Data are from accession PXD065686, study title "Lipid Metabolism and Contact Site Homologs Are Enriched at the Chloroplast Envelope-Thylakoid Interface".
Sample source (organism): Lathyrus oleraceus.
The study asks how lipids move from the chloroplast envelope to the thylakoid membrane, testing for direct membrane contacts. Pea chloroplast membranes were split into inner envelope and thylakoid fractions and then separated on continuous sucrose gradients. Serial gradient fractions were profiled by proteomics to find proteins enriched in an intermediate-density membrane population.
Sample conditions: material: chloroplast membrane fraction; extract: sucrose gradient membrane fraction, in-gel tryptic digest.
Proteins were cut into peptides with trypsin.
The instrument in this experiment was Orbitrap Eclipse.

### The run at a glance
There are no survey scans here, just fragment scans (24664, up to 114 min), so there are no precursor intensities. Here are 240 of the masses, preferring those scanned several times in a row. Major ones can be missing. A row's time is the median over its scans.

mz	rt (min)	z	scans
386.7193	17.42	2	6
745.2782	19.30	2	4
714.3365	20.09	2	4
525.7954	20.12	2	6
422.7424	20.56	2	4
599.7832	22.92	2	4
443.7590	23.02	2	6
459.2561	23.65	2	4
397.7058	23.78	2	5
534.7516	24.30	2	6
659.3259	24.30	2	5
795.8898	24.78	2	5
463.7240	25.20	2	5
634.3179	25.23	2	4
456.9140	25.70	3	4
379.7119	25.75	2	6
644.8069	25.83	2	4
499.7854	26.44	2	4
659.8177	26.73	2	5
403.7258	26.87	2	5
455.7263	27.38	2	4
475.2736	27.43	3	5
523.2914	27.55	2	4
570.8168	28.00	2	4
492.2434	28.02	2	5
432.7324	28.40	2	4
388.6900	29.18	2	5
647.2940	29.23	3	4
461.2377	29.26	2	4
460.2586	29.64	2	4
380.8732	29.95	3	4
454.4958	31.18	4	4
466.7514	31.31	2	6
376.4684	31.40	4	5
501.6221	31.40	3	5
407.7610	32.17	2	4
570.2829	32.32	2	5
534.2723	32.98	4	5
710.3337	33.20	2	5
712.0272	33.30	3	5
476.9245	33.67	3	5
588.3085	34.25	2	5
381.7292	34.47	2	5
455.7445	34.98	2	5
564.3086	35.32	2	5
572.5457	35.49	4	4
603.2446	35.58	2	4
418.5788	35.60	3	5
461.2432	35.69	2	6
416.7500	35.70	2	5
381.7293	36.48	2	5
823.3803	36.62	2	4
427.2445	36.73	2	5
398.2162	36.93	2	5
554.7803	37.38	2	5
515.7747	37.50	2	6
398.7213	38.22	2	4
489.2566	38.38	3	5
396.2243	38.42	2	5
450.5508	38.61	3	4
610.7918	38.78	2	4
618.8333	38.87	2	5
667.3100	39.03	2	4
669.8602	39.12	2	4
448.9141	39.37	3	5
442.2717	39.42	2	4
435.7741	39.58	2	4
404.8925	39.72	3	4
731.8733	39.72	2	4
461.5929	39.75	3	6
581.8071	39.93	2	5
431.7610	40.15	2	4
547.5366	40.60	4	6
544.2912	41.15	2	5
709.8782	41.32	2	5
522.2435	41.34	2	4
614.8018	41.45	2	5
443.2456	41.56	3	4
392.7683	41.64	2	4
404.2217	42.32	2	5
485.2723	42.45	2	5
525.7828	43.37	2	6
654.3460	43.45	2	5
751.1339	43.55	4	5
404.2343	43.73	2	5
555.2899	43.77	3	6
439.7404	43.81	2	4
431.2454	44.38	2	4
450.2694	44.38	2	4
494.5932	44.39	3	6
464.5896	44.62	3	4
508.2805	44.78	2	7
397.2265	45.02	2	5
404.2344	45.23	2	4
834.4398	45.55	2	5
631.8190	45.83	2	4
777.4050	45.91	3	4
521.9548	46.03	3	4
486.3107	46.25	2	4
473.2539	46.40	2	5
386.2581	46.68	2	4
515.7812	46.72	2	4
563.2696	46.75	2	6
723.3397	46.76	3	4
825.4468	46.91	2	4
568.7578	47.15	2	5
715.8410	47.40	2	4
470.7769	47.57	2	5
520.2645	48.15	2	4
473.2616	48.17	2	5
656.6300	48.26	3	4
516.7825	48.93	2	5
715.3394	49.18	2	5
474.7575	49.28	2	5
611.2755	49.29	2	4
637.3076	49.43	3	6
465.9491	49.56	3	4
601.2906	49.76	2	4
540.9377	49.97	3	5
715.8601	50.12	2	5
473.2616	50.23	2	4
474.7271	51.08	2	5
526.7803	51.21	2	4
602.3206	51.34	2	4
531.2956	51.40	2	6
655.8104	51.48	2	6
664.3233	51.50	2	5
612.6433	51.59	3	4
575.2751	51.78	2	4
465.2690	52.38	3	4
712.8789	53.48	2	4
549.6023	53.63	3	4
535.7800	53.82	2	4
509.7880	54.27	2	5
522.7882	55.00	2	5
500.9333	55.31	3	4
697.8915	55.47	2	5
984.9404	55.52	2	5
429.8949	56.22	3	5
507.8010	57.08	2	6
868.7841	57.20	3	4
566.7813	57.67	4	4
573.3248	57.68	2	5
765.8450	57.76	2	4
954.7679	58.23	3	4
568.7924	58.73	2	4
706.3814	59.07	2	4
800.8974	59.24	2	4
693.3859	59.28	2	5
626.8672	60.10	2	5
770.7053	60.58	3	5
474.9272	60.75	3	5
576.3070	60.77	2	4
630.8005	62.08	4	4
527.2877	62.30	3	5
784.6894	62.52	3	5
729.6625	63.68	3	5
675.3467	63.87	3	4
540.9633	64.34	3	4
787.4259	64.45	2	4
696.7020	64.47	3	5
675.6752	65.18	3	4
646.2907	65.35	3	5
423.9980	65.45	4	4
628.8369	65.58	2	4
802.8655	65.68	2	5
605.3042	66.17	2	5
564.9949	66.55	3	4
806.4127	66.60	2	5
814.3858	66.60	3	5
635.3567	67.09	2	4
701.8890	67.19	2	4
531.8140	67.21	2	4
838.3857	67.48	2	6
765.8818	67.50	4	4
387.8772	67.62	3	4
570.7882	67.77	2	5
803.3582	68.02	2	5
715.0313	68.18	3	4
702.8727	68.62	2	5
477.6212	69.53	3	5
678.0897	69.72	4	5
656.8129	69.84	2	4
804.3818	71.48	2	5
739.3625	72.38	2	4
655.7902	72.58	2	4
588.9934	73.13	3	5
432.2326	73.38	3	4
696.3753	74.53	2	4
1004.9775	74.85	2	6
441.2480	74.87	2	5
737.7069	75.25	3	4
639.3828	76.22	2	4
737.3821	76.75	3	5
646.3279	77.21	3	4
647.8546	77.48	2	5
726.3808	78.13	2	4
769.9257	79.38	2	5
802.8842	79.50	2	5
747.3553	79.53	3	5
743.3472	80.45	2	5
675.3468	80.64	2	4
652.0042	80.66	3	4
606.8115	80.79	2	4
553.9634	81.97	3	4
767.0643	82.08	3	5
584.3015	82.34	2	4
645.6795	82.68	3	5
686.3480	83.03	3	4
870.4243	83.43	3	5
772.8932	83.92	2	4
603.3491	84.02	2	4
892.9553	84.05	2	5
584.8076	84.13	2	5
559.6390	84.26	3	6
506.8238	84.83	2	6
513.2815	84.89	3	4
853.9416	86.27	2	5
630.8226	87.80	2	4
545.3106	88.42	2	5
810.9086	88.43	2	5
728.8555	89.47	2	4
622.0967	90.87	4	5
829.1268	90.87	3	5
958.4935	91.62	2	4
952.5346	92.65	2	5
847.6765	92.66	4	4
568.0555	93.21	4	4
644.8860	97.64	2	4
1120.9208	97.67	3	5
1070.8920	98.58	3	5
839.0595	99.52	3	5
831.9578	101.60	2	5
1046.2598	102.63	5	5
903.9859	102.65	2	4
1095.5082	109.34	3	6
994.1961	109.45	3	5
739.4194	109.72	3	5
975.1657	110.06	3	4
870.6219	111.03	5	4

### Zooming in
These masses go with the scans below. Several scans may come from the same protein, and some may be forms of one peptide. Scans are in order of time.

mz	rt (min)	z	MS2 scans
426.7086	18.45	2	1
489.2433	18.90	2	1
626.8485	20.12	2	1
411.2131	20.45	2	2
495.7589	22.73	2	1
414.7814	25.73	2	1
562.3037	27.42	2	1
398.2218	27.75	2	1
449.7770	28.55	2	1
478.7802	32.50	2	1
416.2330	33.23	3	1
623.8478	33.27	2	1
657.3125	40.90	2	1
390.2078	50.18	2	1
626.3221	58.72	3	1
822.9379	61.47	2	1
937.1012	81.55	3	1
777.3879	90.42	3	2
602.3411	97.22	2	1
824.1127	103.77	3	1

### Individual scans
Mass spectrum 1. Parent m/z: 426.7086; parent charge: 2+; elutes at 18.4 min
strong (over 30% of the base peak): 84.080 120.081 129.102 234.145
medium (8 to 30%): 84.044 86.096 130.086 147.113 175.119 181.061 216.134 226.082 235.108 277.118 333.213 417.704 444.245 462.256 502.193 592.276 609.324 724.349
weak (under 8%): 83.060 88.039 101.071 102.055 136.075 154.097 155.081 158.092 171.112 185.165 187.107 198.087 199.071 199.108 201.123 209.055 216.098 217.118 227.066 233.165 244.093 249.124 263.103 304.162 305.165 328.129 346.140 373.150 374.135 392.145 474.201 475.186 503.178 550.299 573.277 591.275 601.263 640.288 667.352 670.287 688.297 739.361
Ion assignments: 147.113 (y1 +K), 234.145 (y2 +S), 333.213 (y3 +V), 462.256 (y4 +E), 609.324 (y5 +F), 305.165 (y5++), 724.349 (y6 +D), 244.093 (b2 +QD), 129.102 (y1-H2O), 130.086 (y1-NH3), 216.134 (y2-H2O), 217.118 (y2-NH3), 444.245 (y4-H2O), 226.082 (b2-H2O), 227.066 (b2-NH3), 373.150 (b3-H2O), 374.135 (b3-NH3), 502.193 (b4-H2O), 503.178 (b4-NH3), 601.263 (b5-H2O), 688.297 (b6-H2O), 101.071 (a1), 216.098 (a2), 417.704 (p-H2O++), 187.107 (int(VS)), 235.108 (int(DF-CO)), 249.124 (int(FE-CO)), 263.103 (int(DF)), 277.118 (int(FE)), 392.145 (int(DFE)), 84.044 (immonium E-H2O), 84.080 (immonium K-NH3), 88.039 (immonium D), 102.055 (immonium E), 120.081 (immonium F)
Peptide matches:
#1 QDFEVSK	secure, 99%

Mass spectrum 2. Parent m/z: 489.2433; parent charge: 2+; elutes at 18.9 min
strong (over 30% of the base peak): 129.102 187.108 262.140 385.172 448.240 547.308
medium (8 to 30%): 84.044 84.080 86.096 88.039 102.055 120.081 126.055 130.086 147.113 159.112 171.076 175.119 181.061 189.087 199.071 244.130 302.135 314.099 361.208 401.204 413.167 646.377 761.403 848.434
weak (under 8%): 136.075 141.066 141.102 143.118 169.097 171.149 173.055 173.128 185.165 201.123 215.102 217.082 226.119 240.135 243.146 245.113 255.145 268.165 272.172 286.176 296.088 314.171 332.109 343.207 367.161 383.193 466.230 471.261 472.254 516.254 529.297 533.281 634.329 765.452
Ion assignments: 147.113 (y1 +K), 262.140 (y2 +D), 361.208 (y3 +V), 448.240 (y4 +S), 547.308 (y5 +V), 646.377 (y6 +V), 761.403 (y7 +D), 848.434 (y8 +S), 217.082 (b2 +ES), 332.109 (b3 +D), 129.102 (y1-H2O), 130.086 (y1-NH3), 244.130 (y2-H2O), 245.113 (y2-NH3), 529.297 (y5-H2O), 199.071 (b2-H2O), 314.099 (b3-H2O), 413.167 (b4-H2O), 102.055 (a1), 189.087 (a2), 159.112 (int(VS-CO)), 169.097 (int(VS-H2O)), 187.108 (int(VS)), 215.102 (int(DV)), 268.165 (int(VVS-H2O)), 286.176 (int(VVS)), 302.135 (int(SDV)), 314.171 (int(DVV)), 401.204 (int(SDVV)), 84.044 (immonium E-H2O), 84.080 (immonium K-NH3), 88.039 (immonium D)
Peptide matches:
#1 ESDVVSVDK	secure, 99%

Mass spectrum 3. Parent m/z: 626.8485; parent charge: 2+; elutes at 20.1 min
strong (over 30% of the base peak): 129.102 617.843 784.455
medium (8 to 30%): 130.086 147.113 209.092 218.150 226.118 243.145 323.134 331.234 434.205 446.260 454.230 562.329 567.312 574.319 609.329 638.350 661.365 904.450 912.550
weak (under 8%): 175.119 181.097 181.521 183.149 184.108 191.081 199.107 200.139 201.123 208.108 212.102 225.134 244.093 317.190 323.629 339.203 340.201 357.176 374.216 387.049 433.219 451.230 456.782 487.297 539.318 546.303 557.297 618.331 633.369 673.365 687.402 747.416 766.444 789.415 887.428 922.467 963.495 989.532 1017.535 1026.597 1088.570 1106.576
Ion assignments: 147.113 (y1 +K), 218.150 (y2 +A), 331.234 (y3 +I), 446.260 (y4 +D), 574.319 (y5 +Q), 687.402 (y6 +I), 784.455 (y7 +P), 912.550 (y8 +K), 456.782 (y8++), 1026.597 (y9 +N), 562.329 (y10++ +P), 922.467 (b8), 1106.576 (b10 +IA), 129.102 (y1-H2O), 130.086 (y1-NH3), 200.139 (y2-H2O), 201.123 (y2-NH3), 557.297 (y5-NH3), 766.444 (y7-H2O), 209.092 (b2-H2O), 323.134 (b3-H2O), 451.230 (b4-H2O), 661.365 (b6-H2O), 904.450 (b8-H2O), 1017.535 (b9-H2O), 1088.570 (b10-H2O), 199.107 (a2), 617.843 (p-H2O++), 618.331 (p-NH3++), 184.108 (int(PN-CO)), 212.102 (int(PN)), 243.145 (int(NK)), 244.093 (int(QD)), 339.203 (int(PIQ)), 357.176 (int(IQD)), 454.230 (int(PIQD)), 567.312 (int(PIQDI)), 638.350 (int(PIQDIA))
Peptide matches:
#1 EPNKPIQDIAK	secure, 99%

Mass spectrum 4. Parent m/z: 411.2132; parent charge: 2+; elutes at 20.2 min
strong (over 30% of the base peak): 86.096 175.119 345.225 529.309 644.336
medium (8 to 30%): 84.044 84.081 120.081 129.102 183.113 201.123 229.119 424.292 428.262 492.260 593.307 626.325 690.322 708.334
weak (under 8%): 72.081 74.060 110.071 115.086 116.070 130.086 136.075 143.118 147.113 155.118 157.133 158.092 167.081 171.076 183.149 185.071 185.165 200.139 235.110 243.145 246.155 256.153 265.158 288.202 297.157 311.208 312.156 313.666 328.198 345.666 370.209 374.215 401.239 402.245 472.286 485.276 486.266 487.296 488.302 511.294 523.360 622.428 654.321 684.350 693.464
Ion assignments: 175.119 (y1 +R), 288.202 (y2 +I), 345.225 (y3 +G), 492.260 (y4 +M(ox)), 593.307 (y5 +T), 297.157 (y5++), 708.334 (y6 +D), 229.119 (b2 +LD), 158.092 (y1-NH3), 328.198 (y3-NH3), 428.262 (y4-CH4SO), 529.309 (y5-CH4SO), 265.158 (y5-CH4SO++), 644.336 (y6-CH4SO), 690.322 (y6-H2O), 345.666 (y6-H2O++), 312.156 (b3-H2O), 201.123 (a2), 74.060 (immonium T), 86.096 (immonium L/I)
Peptide matches:
#1 LDTM(ox)GIR	secure, 99%

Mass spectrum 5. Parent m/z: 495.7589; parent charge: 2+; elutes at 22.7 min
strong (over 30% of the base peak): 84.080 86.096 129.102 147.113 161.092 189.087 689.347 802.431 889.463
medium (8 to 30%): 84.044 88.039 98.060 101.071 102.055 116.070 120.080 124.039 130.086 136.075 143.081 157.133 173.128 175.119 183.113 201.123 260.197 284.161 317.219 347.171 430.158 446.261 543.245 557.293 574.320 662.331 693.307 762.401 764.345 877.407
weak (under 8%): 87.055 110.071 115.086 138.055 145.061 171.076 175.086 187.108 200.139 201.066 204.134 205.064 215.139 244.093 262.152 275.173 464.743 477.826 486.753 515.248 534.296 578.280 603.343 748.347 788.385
Ion assignments: 147.113 (y1 +K), 260.197 (y2 +I), 317.219 (y3 +G), 446.261 (y4 +E), 574.320 (y5 +Q), 689.347 (y6 +D), 802.431 (y7 +L), 889.463 (y8 +S), 189.087 (b2 +TS), 129.102 (y1-H2O), 130.086 (y1-NH3), 557.293 (y5-NH3), 171.076 (b2-H2O), 284.161 (b3-H2O), 161.092 (a2), 486.753 (p-H2O++), 173.128 (int(SL-CO)), 183.113 (int(SL-H2O)), 201.123 (int(SL)), 244.093 (int(DQ)), 430.158 (int(DQEG)), 84.044 (immonium E-H2O), 84.080 (immonium K-NH3), 86.096 (immonium L/I), 88.039 (immonium D), 101.071 (immonium Q), 102.055 (immonium E)
Peptide matches:
#1 TSLDQEGIK	secure, 99%

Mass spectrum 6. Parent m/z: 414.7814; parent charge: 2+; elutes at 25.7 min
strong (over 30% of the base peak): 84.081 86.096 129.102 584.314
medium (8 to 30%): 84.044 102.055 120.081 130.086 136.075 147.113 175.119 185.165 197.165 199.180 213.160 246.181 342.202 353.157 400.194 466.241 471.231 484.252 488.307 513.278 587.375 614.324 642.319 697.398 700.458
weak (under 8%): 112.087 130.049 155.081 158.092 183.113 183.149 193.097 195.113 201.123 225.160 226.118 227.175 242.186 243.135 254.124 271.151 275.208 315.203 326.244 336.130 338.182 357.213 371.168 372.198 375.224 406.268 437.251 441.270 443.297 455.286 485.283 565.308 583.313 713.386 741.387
Ion assignments: 147.113 (y1 +K), 246.181 (y2 +V), 375.224 (y3 +E), 488.307 (y4 +L), 587.375 (y5 +V), 700.458 (y6 +L), 242.186 (b2 +KL), 129.102 (y1-H2O), 130.086 (y1-NH3), 357.213 (y3-H2O), 225.160 (b2-NH3), 406.268 (p-NH3++), 326.244 (int(LVL)), 342.202 (int(VLE)), 441.270 (int(VLEV)), 455.286 (int(LVLE)), 84.044 (immonium E-H2O), 84.081 (immonium K-NH3), 86.096 (immonium L/I), 102.055 (immonium E)
Peptide matches:
#1 KLVLEVK	secure, 99%

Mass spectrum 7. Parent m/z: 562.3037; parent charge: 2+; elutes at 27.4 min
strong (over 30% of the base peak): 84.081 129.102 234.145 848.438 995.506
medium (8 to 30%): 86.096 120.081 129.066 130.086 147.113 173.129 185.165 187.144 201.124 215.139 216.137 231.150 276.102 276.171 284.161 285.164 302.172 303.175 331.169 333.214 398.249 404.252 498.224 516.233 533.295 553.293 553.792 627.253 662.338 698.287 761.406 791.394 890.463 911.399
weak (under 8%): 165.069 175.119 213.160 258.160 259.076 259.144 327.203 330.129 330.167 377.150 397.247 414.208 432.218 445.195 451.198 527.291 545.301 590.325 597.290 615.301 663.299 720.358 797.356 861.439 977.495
Ion assignments: 147.113 (y1 +K), 234.145 (y2 +S), 333.214 (y3 +V), 404.252 (y4 +A), 533.295 (y5 +E), 662.338 (y6 +E), 761.406 (y7 +V), 848.438 (y8 +S), 995.506 (y9 +F), 276.171 (b2 +KF), 720.358 (b6), 791.394 (b7 +A), 890.463 (b8 +V), 977.495 (b9 +S), 129.102 (y1-H2O), 130.086 (y1-NH3), 216.137 (y2-H2O), 258.160 (b2-H2O), 259.144 (b2-NH3), 553.792 (p-NH3++), 330.129 (int(EEA)), 445.195 (int(SVEE)), 84.081 (immonium K-NH3), 120.081 (immonium F)
Peptide matches:
#1 KFSVEEAVSK	secure, 99%

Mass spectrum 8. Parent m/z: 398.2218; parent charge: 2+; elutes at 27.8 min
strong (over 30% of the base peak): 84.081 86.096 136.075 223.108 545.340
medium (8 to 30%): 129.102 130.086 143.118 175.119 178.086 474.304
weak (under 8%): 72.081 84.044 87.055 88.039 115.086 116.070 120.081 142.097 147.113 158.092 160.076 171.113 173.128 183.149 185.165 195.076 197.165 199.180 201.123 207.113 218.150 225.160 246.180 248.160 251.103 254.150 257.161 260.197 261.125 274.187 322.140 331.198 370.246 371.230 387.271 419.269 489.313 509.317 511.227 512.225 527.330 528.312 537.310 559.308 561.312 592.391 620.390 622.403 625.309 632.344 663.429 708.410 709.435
Ion assignments: 175.119 (y1 +R), 274.187 (y2 +V), 387.271 (y3 +L), 474.304 (y4 +S), 545.340 (y5 +A), 708.410 (y6 +Y), 251.103 (b2 +SY), 322.140 (b3 +A), 158.092 (y1-NH3), 257.161 (y2-NH3), 370.246 (y3-NH3), 527.330 (y5-H2O), 528.312 (y5-NH3), 223.108 (a2), 173.128 (int(SL-CO)), 201.123 (int(SL)), 371.230 (int(ASLV)), 72.081 (immonium V), 86.096 (immonium L/I), 136.075 (immonium Y)
Peptide matches:
#1 SYASLVR	secure, 99%

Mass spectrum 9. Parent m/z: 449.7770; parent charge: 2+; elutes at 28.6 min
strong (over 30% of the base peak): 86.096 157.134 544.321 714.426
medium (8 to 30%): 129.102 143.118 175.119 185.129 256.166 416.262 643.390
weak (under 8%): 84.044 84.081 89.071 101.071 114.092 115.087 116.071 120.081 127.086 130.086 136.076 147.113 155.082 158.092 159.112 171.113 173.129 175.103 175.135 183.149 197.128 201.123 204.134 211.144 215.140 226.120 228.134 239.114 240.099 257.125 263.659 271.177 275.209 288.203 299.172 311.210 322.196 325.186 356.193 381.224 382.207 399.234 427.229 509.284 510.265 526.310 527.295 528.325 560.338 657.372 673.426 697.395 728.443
Ion assignments: 175.119 (y1 +R), 288.203 (y2 +I), 416.262 (y3 +Q), 544.321 (y4 +Q), 643.390 (y5 +V), 322.196 (y5++), 714.426 (y6 +A), 185.129 (b2 +AI), 256.166 (b3 +A), 158.092 (y1-NH3), 271.177 (y2-NH3), 399.234 (y3-NH3), 526.310 (y4-H2O), 527.295 (y4-NH3), 697.395 (y6-NH3), 157.134 (a2), 143.118 (int(AV-CO)), 171.113 (int(AV)), 228.134 (int(VQ)), 257.125 (int(QQ)), 299.172 (int(AVQ)), 356.193 (int(VQQ)), 427.229 (int(AVQQ)), 84.044 (immonium Q-NH3), 86.096 (immonium L/I), 101.071 (immonium Q)
Peptide matches:
#1 AIAVQQIR	secure, 99%

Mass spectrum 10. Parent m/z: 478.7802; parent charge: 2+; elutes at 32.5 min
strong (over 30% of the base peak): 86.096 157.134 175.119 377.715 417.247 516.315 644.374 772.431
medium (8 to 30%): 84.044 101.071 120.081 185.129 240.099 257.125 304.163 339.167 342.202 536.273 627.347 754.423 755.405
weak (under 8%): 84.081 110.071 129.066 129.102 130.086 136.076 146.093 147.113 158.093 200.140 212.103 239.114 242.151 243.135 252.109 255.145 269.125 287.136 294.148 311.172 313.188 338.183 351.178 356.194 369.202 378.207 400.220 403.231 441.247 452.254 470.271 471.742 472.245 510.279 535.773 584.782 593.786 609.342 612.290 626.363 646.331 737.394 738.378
Ion assignments: 175.119 (y1 +R), 304.163 (y2 +E), 417.247 (y3 +L), 516.315 (y4 +V), 644.374 (y5 +Q), 772.431 (y6 +Q), 185.129 (b2 +AI), 313.188 (b3 +Q), 441.247 (b4 +Q), 158.093 (y1-NH3), 287.136 (y2-NH3), 400.220 (y3-NH3), 626.363 (y5-H2O), 627.347 (y5-NH3), 754.423 (y6-H2O), 755.405 (y6-NH3), 377.715 (y6-H2O++), 378.207 (y6-NH3++), 157.134 (a2), 470.271 (p-NH3++), 242.151 (int(IQ)), 243.135 (int(LE)), 257.125 (int(QQ)), 342.202 (int(VLE)), 356.194 (int(QQV)), 84.044 (immonium E-H2O), 86.096 (immonium L/I), 101.071 (immonium Q)
Peptide matches:
#1 AIQQVLER	secure, 99%

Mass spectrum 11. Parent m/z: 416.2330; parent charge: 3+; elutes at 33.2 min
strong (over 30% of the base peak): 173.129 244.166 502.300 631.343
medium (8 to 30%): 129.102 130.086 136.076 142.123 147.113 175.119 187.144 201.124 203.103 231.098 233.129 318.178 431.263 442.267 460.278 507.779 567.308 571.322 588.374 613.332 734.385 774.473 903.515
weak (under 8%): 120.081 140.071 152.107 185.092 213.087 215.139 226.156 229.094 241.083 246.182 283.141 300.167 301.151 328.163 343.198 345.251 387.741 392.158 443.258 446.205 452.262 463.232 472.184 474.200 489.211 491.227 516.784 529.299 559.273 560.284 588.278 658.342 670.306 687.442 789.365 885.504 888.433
Ion assignments: 147.113 (y1 +K), 246.182 (y2 +V), 345.251 (y3 +V), 173.129 (y3++), 460.278 (y4 +D), 588.374 (y5 +K), 687.442 (y6 +V), 774.473 (y7 +S), 387.741 (y7++), 903.515 (y8 +E), 452.262 (y8++), 516.784 (y9++ +E), 567.308 (y10++ +T), 215.139 (b2 +LT), 129.102 (y1-H2O), 130.086 (y1-NH3), 442.267 (y4-H2O), 885.504 (y8-H2O), 507.779 (y9-H2O++), 187.144 (a2), 343.198 (int(VKD))
Peptide matches:
#1 LTEESVKDVVK	secure, 99%

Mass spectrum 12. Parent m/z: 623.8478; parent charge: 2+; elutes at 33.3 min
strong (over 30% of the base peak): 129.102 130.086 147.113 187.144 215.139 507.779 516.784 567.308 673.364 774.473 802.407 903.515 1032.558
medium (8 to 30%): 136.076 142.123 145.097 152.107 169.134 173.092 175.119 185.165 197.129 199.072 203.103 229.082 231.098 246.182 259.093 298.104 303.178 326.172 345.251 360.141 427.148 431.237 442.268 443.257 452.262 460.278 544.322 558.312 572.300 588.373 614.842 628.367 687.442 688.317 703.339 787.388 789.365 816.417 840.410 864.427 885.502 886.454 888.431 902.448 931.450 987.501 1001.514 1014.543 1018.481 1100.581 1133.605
Same neutral mass as scan 11, at another charge and at about the same time. Recurring here: that scan's y4, y5, y6, y7, y8, y8++, y9++ and y10++.
Ion assignments: 147.113 (y1 +K), 246.182 (y2 +V), 345.251 (y3 +V), 460.278 (y4 +D), 588.373 (y5 +K), 687.442 (y6 +V), 774.473 (y7 +S), 903.515 (y8 +E), 452.262 (y8++), 1032.558 (y9 +E), 516.784 (y9++), 1133.605 (y10 +T), 567.308 (y10++), 215.139 (b2 +LT), 902.448 (b8), 1001.514 (b9 +V), 1100.581 (b10 +V), 129.102 (y1-H2O), 130.086 (y1-NH3), 442.268 (y4-H2O), 885.502 (y8-H2O), 1014.543 (y9-H2O), 507.779 (y9-H2O++), 197.129 (b2-H2O), 326.172 (b3-H2O), 187.144 (a2), 614.842 (p-H2O++), 203.103 (int(TE-CO)), 231.098 (int(TE)), 259.093 (int(EE)), 360.141 (int(TEE))
Peptide matches:
#1 LTEESVKDVVK	secure, 99%

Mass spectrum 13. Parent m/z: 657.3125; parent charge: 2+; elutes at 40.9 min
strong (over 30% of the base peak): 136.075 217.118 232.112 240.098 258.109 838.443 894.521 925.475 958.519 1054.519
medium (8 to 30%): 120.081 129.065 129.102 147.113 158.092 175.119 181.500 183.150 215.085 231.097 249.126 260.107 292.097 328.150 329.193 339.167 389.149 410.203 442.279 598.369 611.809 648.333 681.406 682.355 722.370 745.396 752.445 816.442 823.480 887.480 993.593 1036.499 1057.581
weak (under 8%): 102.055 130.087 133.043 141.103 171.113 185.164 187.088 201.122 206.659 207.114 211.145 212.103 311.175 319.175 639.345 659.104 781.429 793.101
Ion assignments: 175.119 (y1 +R), 319.175 (y3 +GS), 682.355 (y6 +SYL), 781.429 (y7 +V), 838.443 (y8 +G), 925.475 (y9 +S), 1054.519 (y10 +E), 260.107 (b2 +C(cam)V), 389.149 (b3 +E), 158.092 (y1-NH3), 1036.499 (y10-H2O), 133.043 (a1), 232.112 (a2), 102.055 (immonium E), 136.075 (immonium Y)
Peptide matches:
#1 C(cam)VESGVSYLGSR	secure, 99%
Looks chimeric with: EQVAAAM(ox)GVLGPR, 2+, precursor 657.85. Ions: 258.109 (b2), 329.193 (y3), 442.279 (y4), 598.369 (y6), 816.442 (y8), 887.480 (y9), 958.519 (y10), 1057.581 (y11)

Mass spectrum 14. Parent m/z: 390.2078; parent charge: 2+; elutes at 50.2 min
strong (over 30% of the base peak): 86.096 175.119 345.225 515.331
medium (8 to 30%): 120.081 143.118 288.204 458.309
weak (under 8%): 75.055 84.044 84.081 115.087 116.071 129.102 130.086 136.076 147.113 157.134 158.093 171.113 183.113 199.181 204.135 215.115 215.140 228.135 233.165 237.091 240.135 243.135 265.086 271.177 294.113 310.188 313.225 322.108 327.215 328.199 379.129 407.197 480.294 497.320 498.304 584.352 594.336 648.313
Ion assignments: 175.119 (y1 +R), 288.204 (y2 +L), 345.225 (y3 +G), 458.309 (y4 +L), 322.108 (b3 +M(ox)SS), 158.093 (y1-NH3), 271.177 (y2-NH3), 327.215 (y3-H2O), 328.199 (y3-NH3), 294.113 (a3), 143.118 (int(LG-CO)), 171.113 (int(LG)), 86.096 (immonium L/I)
Peptide matches:
#1 M(ox)SSLGLR	probable, 95%

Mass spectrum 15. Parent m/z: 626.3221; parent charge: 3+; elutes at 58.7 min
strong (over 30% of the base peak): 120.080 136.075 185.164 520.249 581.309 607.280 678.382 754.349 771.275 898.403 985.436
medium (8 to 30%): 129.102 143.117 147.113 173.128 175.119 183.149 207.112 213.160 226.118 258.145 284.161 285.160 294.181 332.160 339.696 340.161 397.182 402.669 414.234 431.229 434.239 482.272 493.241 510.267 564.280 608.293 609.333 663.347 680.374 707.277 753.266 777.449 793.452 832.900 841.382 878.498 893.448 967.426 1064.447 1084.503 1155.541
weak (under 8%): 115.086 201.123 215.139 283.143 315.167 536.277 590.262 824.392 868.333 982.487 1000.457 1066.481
Ion assignments: 175.119 (y1 +R), 520.249 (y5), 607.280 (y6 +S), 754.349 (y7 +F), 841.382 (y8 +S), 898.403 (y9 +G), 985.436 (y10 +S), 1084.503 (y11 +V), 1155.541 (y12 +A), 832.900 (y17++), 213.160 (b2 +VI), 609.333 (b6), 793.452 (b8 +LA), 332.160 (y3-NH3), 967.426 (y10-H2O), 824.392 (y17-NH3++), 185.164 (a2), 226.118 (int(PQ)), 258.145 (int(AVS)), 315.167 (int(AVSG)), 340.161 (int(PQN)), 397.182 (int(PQNG)), 510.267 (int(PQNGL)), 581.309 (int(PQNGLA)), 120.080 (immonium F)
Peptide matches:
#1 VIPQNGLAVSGSFSGNSSR	secure, 99%

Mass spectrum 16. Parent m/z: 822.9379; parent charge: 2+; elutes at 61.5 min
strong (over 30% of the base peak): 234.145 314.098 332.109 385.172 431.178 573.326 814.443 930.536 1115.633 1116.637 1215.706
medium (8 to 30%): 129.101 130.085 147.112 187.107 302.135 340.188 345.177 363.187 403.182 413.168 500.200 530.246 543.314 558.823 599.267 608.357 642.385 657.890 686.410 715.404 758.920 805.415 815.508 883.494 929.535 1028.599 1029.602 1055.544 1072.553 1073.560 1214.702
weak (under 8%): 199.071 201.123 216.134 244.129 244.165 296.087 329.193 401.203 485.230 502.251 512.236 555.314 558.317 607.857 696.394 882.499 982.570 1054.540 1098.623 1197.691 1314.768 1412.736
Against scan 2, the neutral mass is about 667.39 Da heavier. The peaks in common include scan 2's b3 and y1. Shifted by that mass: scan 2's y2 to 929.535 (y8 here), y3 to 1028.599 (y9 here), y4 to 1115.633 (y10 here), y5 to 1214.702 (y11 here).
Ion assignments: 147.112 (y1 +K), 234.145 (y2 +S), 363.187 (y3 +E), 573.326 (y5 +PL), 686.410 (y6 +L), 929.535 (y8 +DK), 1028.599 (y9 +V), 1115.633 (y10 +S), 558.317 (y10++), 1214.702 (y11 +V), 607.857 (y11++), 332.109 (b3 +ESD), 431.178 (b4 +V), 530.246 (b5 +V), 1072.553 (b10), 129.101 (y1-H2O), 130.085 (y1-NH3), 216.134 (y2-H2O), 345.177 (y3-H2O), 555.314 (y5-H2O), 199.071 (b2-H2O), 314.098 (b3-H2O), 413.168 (b4-H2O), 512.236 (b5-H2O), 599.267 (b6-H2O), 1054.540 (b10-H2O), 403.182 (a4), 502.251 (a5), 187.107 (int(VS)), 244.129 (int(DK)), 302.135 (int(SDV)), 340.188 (int(PLE)), 401.203 (int(SDVV))
Peptide matches:
#1 ESDVVSVDKLPLESK	secure, 99%

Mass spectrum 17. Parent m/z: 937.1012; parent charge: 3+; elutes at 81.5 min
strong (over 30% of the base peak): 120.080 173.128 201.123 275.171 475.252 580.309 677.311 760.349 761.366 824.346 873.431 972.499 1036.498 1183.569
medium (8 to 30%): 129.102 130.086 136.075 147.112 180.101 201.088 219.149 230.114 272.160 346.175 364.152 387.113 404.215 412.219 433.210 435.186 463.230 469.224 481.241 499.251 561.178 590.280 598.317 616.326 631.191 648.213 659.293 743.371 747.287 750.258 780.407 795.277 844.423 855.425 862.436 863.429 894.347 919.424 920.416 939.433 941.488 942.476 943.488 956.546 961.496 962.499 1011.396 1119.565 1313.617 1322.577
Ion assignments: no assignments
Peptide matches: not identified

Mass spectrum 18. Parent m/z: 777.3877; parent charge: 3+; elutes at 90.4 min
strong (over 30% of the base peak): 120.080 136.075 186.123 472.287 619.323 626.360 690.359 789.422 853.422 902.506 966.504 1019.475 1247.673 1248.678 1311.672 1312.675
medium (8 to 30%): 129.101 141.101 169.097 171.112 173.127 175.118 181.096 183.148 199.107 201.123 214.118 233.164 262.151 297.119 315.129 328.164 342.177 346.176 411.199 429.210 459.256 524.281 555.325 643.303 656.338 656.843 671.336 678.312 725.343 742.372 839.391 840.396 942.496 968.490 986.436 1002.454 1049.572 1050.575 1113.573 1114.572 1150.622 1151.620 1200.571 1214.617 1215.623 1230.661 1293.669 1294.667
Ion assignments: 175.118 (y1 +R), 262.151 (y2 +S), 472.287 (y4 +PI), 619.323 (y5 +M(ox)), 690.359 (y6 +A), 853.422 (y7 +Y), 966.504 (y8 +L), 1113.573 (y9 +F), 1214.617 (y10 +T), 1311.672 (y11 +P), 656.338 (y11++), 214.118 (b2 +NV), 342.177 (b3 +Q), 429.210 (b4 +S), 671.336 (b6 +LE), 742.372 (b7 +A), 1019.475 (b9 +NY), 555.325 (y5-CH4SO), 626.360 (y6-CH4SO), 789.422 (y7-CH4SO), 902.506 (y8-CH4SO), 1049.572 (y9-CH4SO), 1150.622 (y10-CH4SO), 1247.673 (y11-CH4SO), 1293.669 (y11-H2O), 411.199 (b4-H2O), 524.281 (b5-H2O), 725.343 (b7-NH3), 839.391 (b8-NH3), 1002.454 (b9-NH3), 186.123 (a2), 171.112 (int(PT-CO)), 173.127 (int(SL-CO)), 181.096 (int(PT-H2O)), 199.107 (int(PT)), 201.123 (int(SL)), 297.119 (int(EAN-H2O)), 315.129 (int(EAN)), 328.164 (int(PTF-H2O)), 346.176 (int(PTF)), 459.256 (int(PTFL)), 120.080 (immonium F), 136.075 (immonium Y), 656.843 (y11++ isotope), 840.396 (b8-NH3 isotope), 1050.575 (y9-CH4SO isotope), 1114.572 (y9 isotope), 1151.620 (y10-CH4SO isotope), 1248.678 (y11-CH4SO isotope), 1294.667 (y11-H2O isotope)
Peptide matches:
#1 NVQSLEANYPTFLYAM(ox)PISR	secure, 99%

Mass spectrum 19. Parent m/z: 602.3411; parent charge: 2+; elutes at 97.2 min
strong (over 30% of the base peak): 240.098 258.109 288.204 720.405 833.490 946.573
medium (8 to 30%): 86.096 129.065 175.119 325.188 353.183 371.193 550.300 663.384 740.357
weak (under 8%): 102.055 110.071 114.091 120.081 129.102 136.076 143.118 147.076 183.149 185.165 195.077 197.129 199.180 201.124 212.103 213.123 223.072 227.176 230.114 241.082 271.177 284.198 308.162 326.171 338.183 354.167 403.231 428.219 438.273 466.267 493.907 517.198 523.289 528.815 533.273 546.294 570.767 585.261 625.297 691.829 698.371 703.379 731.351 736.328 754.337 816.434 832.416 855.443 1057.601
Ion assignments: 175.119 (y1 +R), 288.204 (y2 +L), 403.231 (y3 +D), 550.300 (y4 +F), 663.384 (y5 +I), 720.405 (y6 +G), 833.490 (y7 +L), 946.573 (y8 +I), 258.109 (b2 +EQ), 371.193 (b3 +I), 271.177 (y2-NH3), 533.273 (y4-NH3), 703.379 (y6-NH3), 1057.601 (y9-NH3), 528.815 (y9-H2O++), 240.098 (b2-H2O), 241.082 (b2-NH3), 353.183 (b3-H2O), 354.167 (b3-NH3), 466.267 (b4-H2O), 523.289 (b5-H2O), 102.055 (a1), 230.114 (a2), 199.180 (int(IL-CO)), 227.176 (int(IL)), 284.198 (int(ILG)), 86.096 (immonium L/I), 120.081 (immonium F)
Peptide matches:
#1 EQILGIFDLR	secure, 99%

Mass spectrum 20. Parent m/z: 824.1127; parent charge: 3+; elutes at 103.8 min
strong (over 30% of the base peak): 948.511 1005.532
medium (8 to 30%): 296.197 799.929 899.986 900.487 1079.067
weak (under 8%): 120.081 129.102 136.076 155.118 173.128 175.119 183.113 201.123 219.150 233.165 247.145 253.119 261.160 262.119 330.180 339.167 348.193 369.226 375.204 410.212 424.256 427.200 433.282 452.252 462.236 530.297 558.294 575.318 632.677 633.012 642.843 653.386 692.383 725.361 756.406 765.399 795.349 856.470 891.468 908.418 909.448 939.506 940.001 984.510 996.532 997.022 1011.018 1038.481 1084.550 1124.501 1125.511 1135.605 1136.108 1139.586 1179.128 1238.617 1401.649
Ion assignments: 175.119 (y1 +R), 369.226 (y3 +PP), 653.386 (y5 +QR), 642.843 (y10++), 692.383 (y11++ +V), 756.406 (y12++ +Q), 799.929 (y13++ +S), 856.470 (y14++ +L), 899.986 (y15++ +S), 948.511 (y16++ +P), 1005.532 (y17++ +N), 1079.067 (y18++ +F), 1135.605 (y19++ +L), 1179.128 (y20++ +S), 201.123 (b2 +LS), 575.318 (b5 +LFN), 765.399 (y6-NH3), 1139.586 (y9-NH3), 891.468 (y15-NH3++), 939.506 (y16-H2O++), 940.001 (y16-NH3++), 996.532 (y17-H2O++), 997.022 (y17-NH3++), 183.113 (b2-H2O), 296.197 (b3-H2O), 558.294 (b5-NH3), 173.128 (a2), 233.165 (int(LF-CO)), 261.160 (int(LF)), 262.119 (int(FN)), 330.180 (int(SLF-H2O)), 348.193 (int(SLF)), 375.204 (int(LFN)), 462.236 (int(SLFN)), 120.081 (immonium F), 900.487 (y15++ isotope), 1136.108 (y19++ isotope)
Peptide matches:
#1 LSLFNPSLSQVQNFLEQRPPR	secure, 99%

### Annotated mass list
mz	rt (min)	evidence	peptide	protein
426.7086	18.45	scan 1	QDFEVSK	CRAL-TRIO domain-containing protein (A0A9D4X9S3)
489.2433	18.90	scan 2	ESDVVSVDK	PSRP5
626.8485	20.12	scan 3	EPNKPIQDIAK	S1 motif domain-containing protein (A0A9D4WRB1)
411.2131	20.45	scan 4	LDTM(ox)GIR	Lycopene epsilon cyclase (A0A9D5GYP2)
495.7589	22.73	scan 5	TSLDQEGIK	S1 motif domain-containing protein (A0A9D4WRB1)
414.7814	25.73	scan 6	KLVLEVK	CRAL-TRIO domain-containing protein (A0A9D4X9S3)
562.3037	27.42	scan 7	KFSVEEAVSK	CRAL-TRIO domain-containing protein (A0A9D4X9S3)
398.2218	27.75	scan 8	SYASLVR	CRAL-TRIO domain-containing protein (A0A9D4X9S3)
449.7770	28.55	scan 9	AIAVQQIR	phosphoserine phosphatase (A0A9D4WYH7)
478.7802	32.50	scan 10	AIQQVLER	S1 motif domain-containing protein (A0A9D4WRB1)
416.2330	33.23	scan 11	LTEESVKDVVK	CRAL-TRIO domain-containing protein (A0A9D4X9S3)
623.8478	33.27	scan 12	LTEESVKDVVK	CRAL-TRIO domain-containing protein (A0A9D4X9S3)
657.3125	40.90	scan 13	C(cam)VESGVSYLGSR	Lycopene epsilon cyclase (A0A9D5GYP2)
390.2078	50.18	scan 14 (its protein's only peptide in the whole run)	M(ox)SSLGLR	Uncharacterized protein (A0A9D5AAQ8) (rests on one peptide)
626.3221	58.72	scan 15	VIPQNGLAVSGSFSGNSSR	S1 motif domain-containing protein (A0A9D4WRB1)
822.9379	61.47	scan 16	ESDVVSVDKLPLESK	PSRP5
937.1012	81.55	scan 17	unlabelled	-
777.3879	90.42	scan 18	NVQSLEANYPTFLYAM(ox)PISR	Lycopene epsilon cyclase (A0A9D5GYP2)
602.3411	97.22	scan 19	EQILGIFDLR	CRAL-TRIO domain-containing protein (A0A9D4X9S3)
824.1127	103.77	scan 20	LSLFNPSLSQVQNFLEQRPPR	phosphoserine phosphatase (A0A9D4WYH7)

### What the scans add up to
- Scans 1, 6, 7, 8, 11, 12 and 19: 6 peptides of CRAL-TRIO domain-containing protein (KIW84_041872, A0A9D4X9S3). These scans cover residues 44-50, 81-90, 99-116, 171-180 and 232-238 of its 261 residues.
- Scans 2 and 16: 2 peptides of Large ribosomal subunit protein cL37 (PSRP5, P11891). These scans cover residues 84-98 of its 145 residues.
- Scans 3, 5, 10 and 15: 4 peptides of S1 motif domain-containing protein (KIW84_052914, A0A9D4WRB1). These scans cover residues 148-158, 286-304, 374-382 and 384-391 of its 393 residues.
- Scans 4, 13 and 18: 3 peptides of Lycopene epsilon cyclase (KIW84_013864, A0A9D5GYP2). These scans cover residues 207-218, 300-319 and 348-354 of its 535 residues.
- Scans 9 and 20: 2 peptides of phosphoserine phosphatase (KIW84_055677, A0A9D4WYH7). These scans cover residues 137-157 and 230-237 of its 297 residues.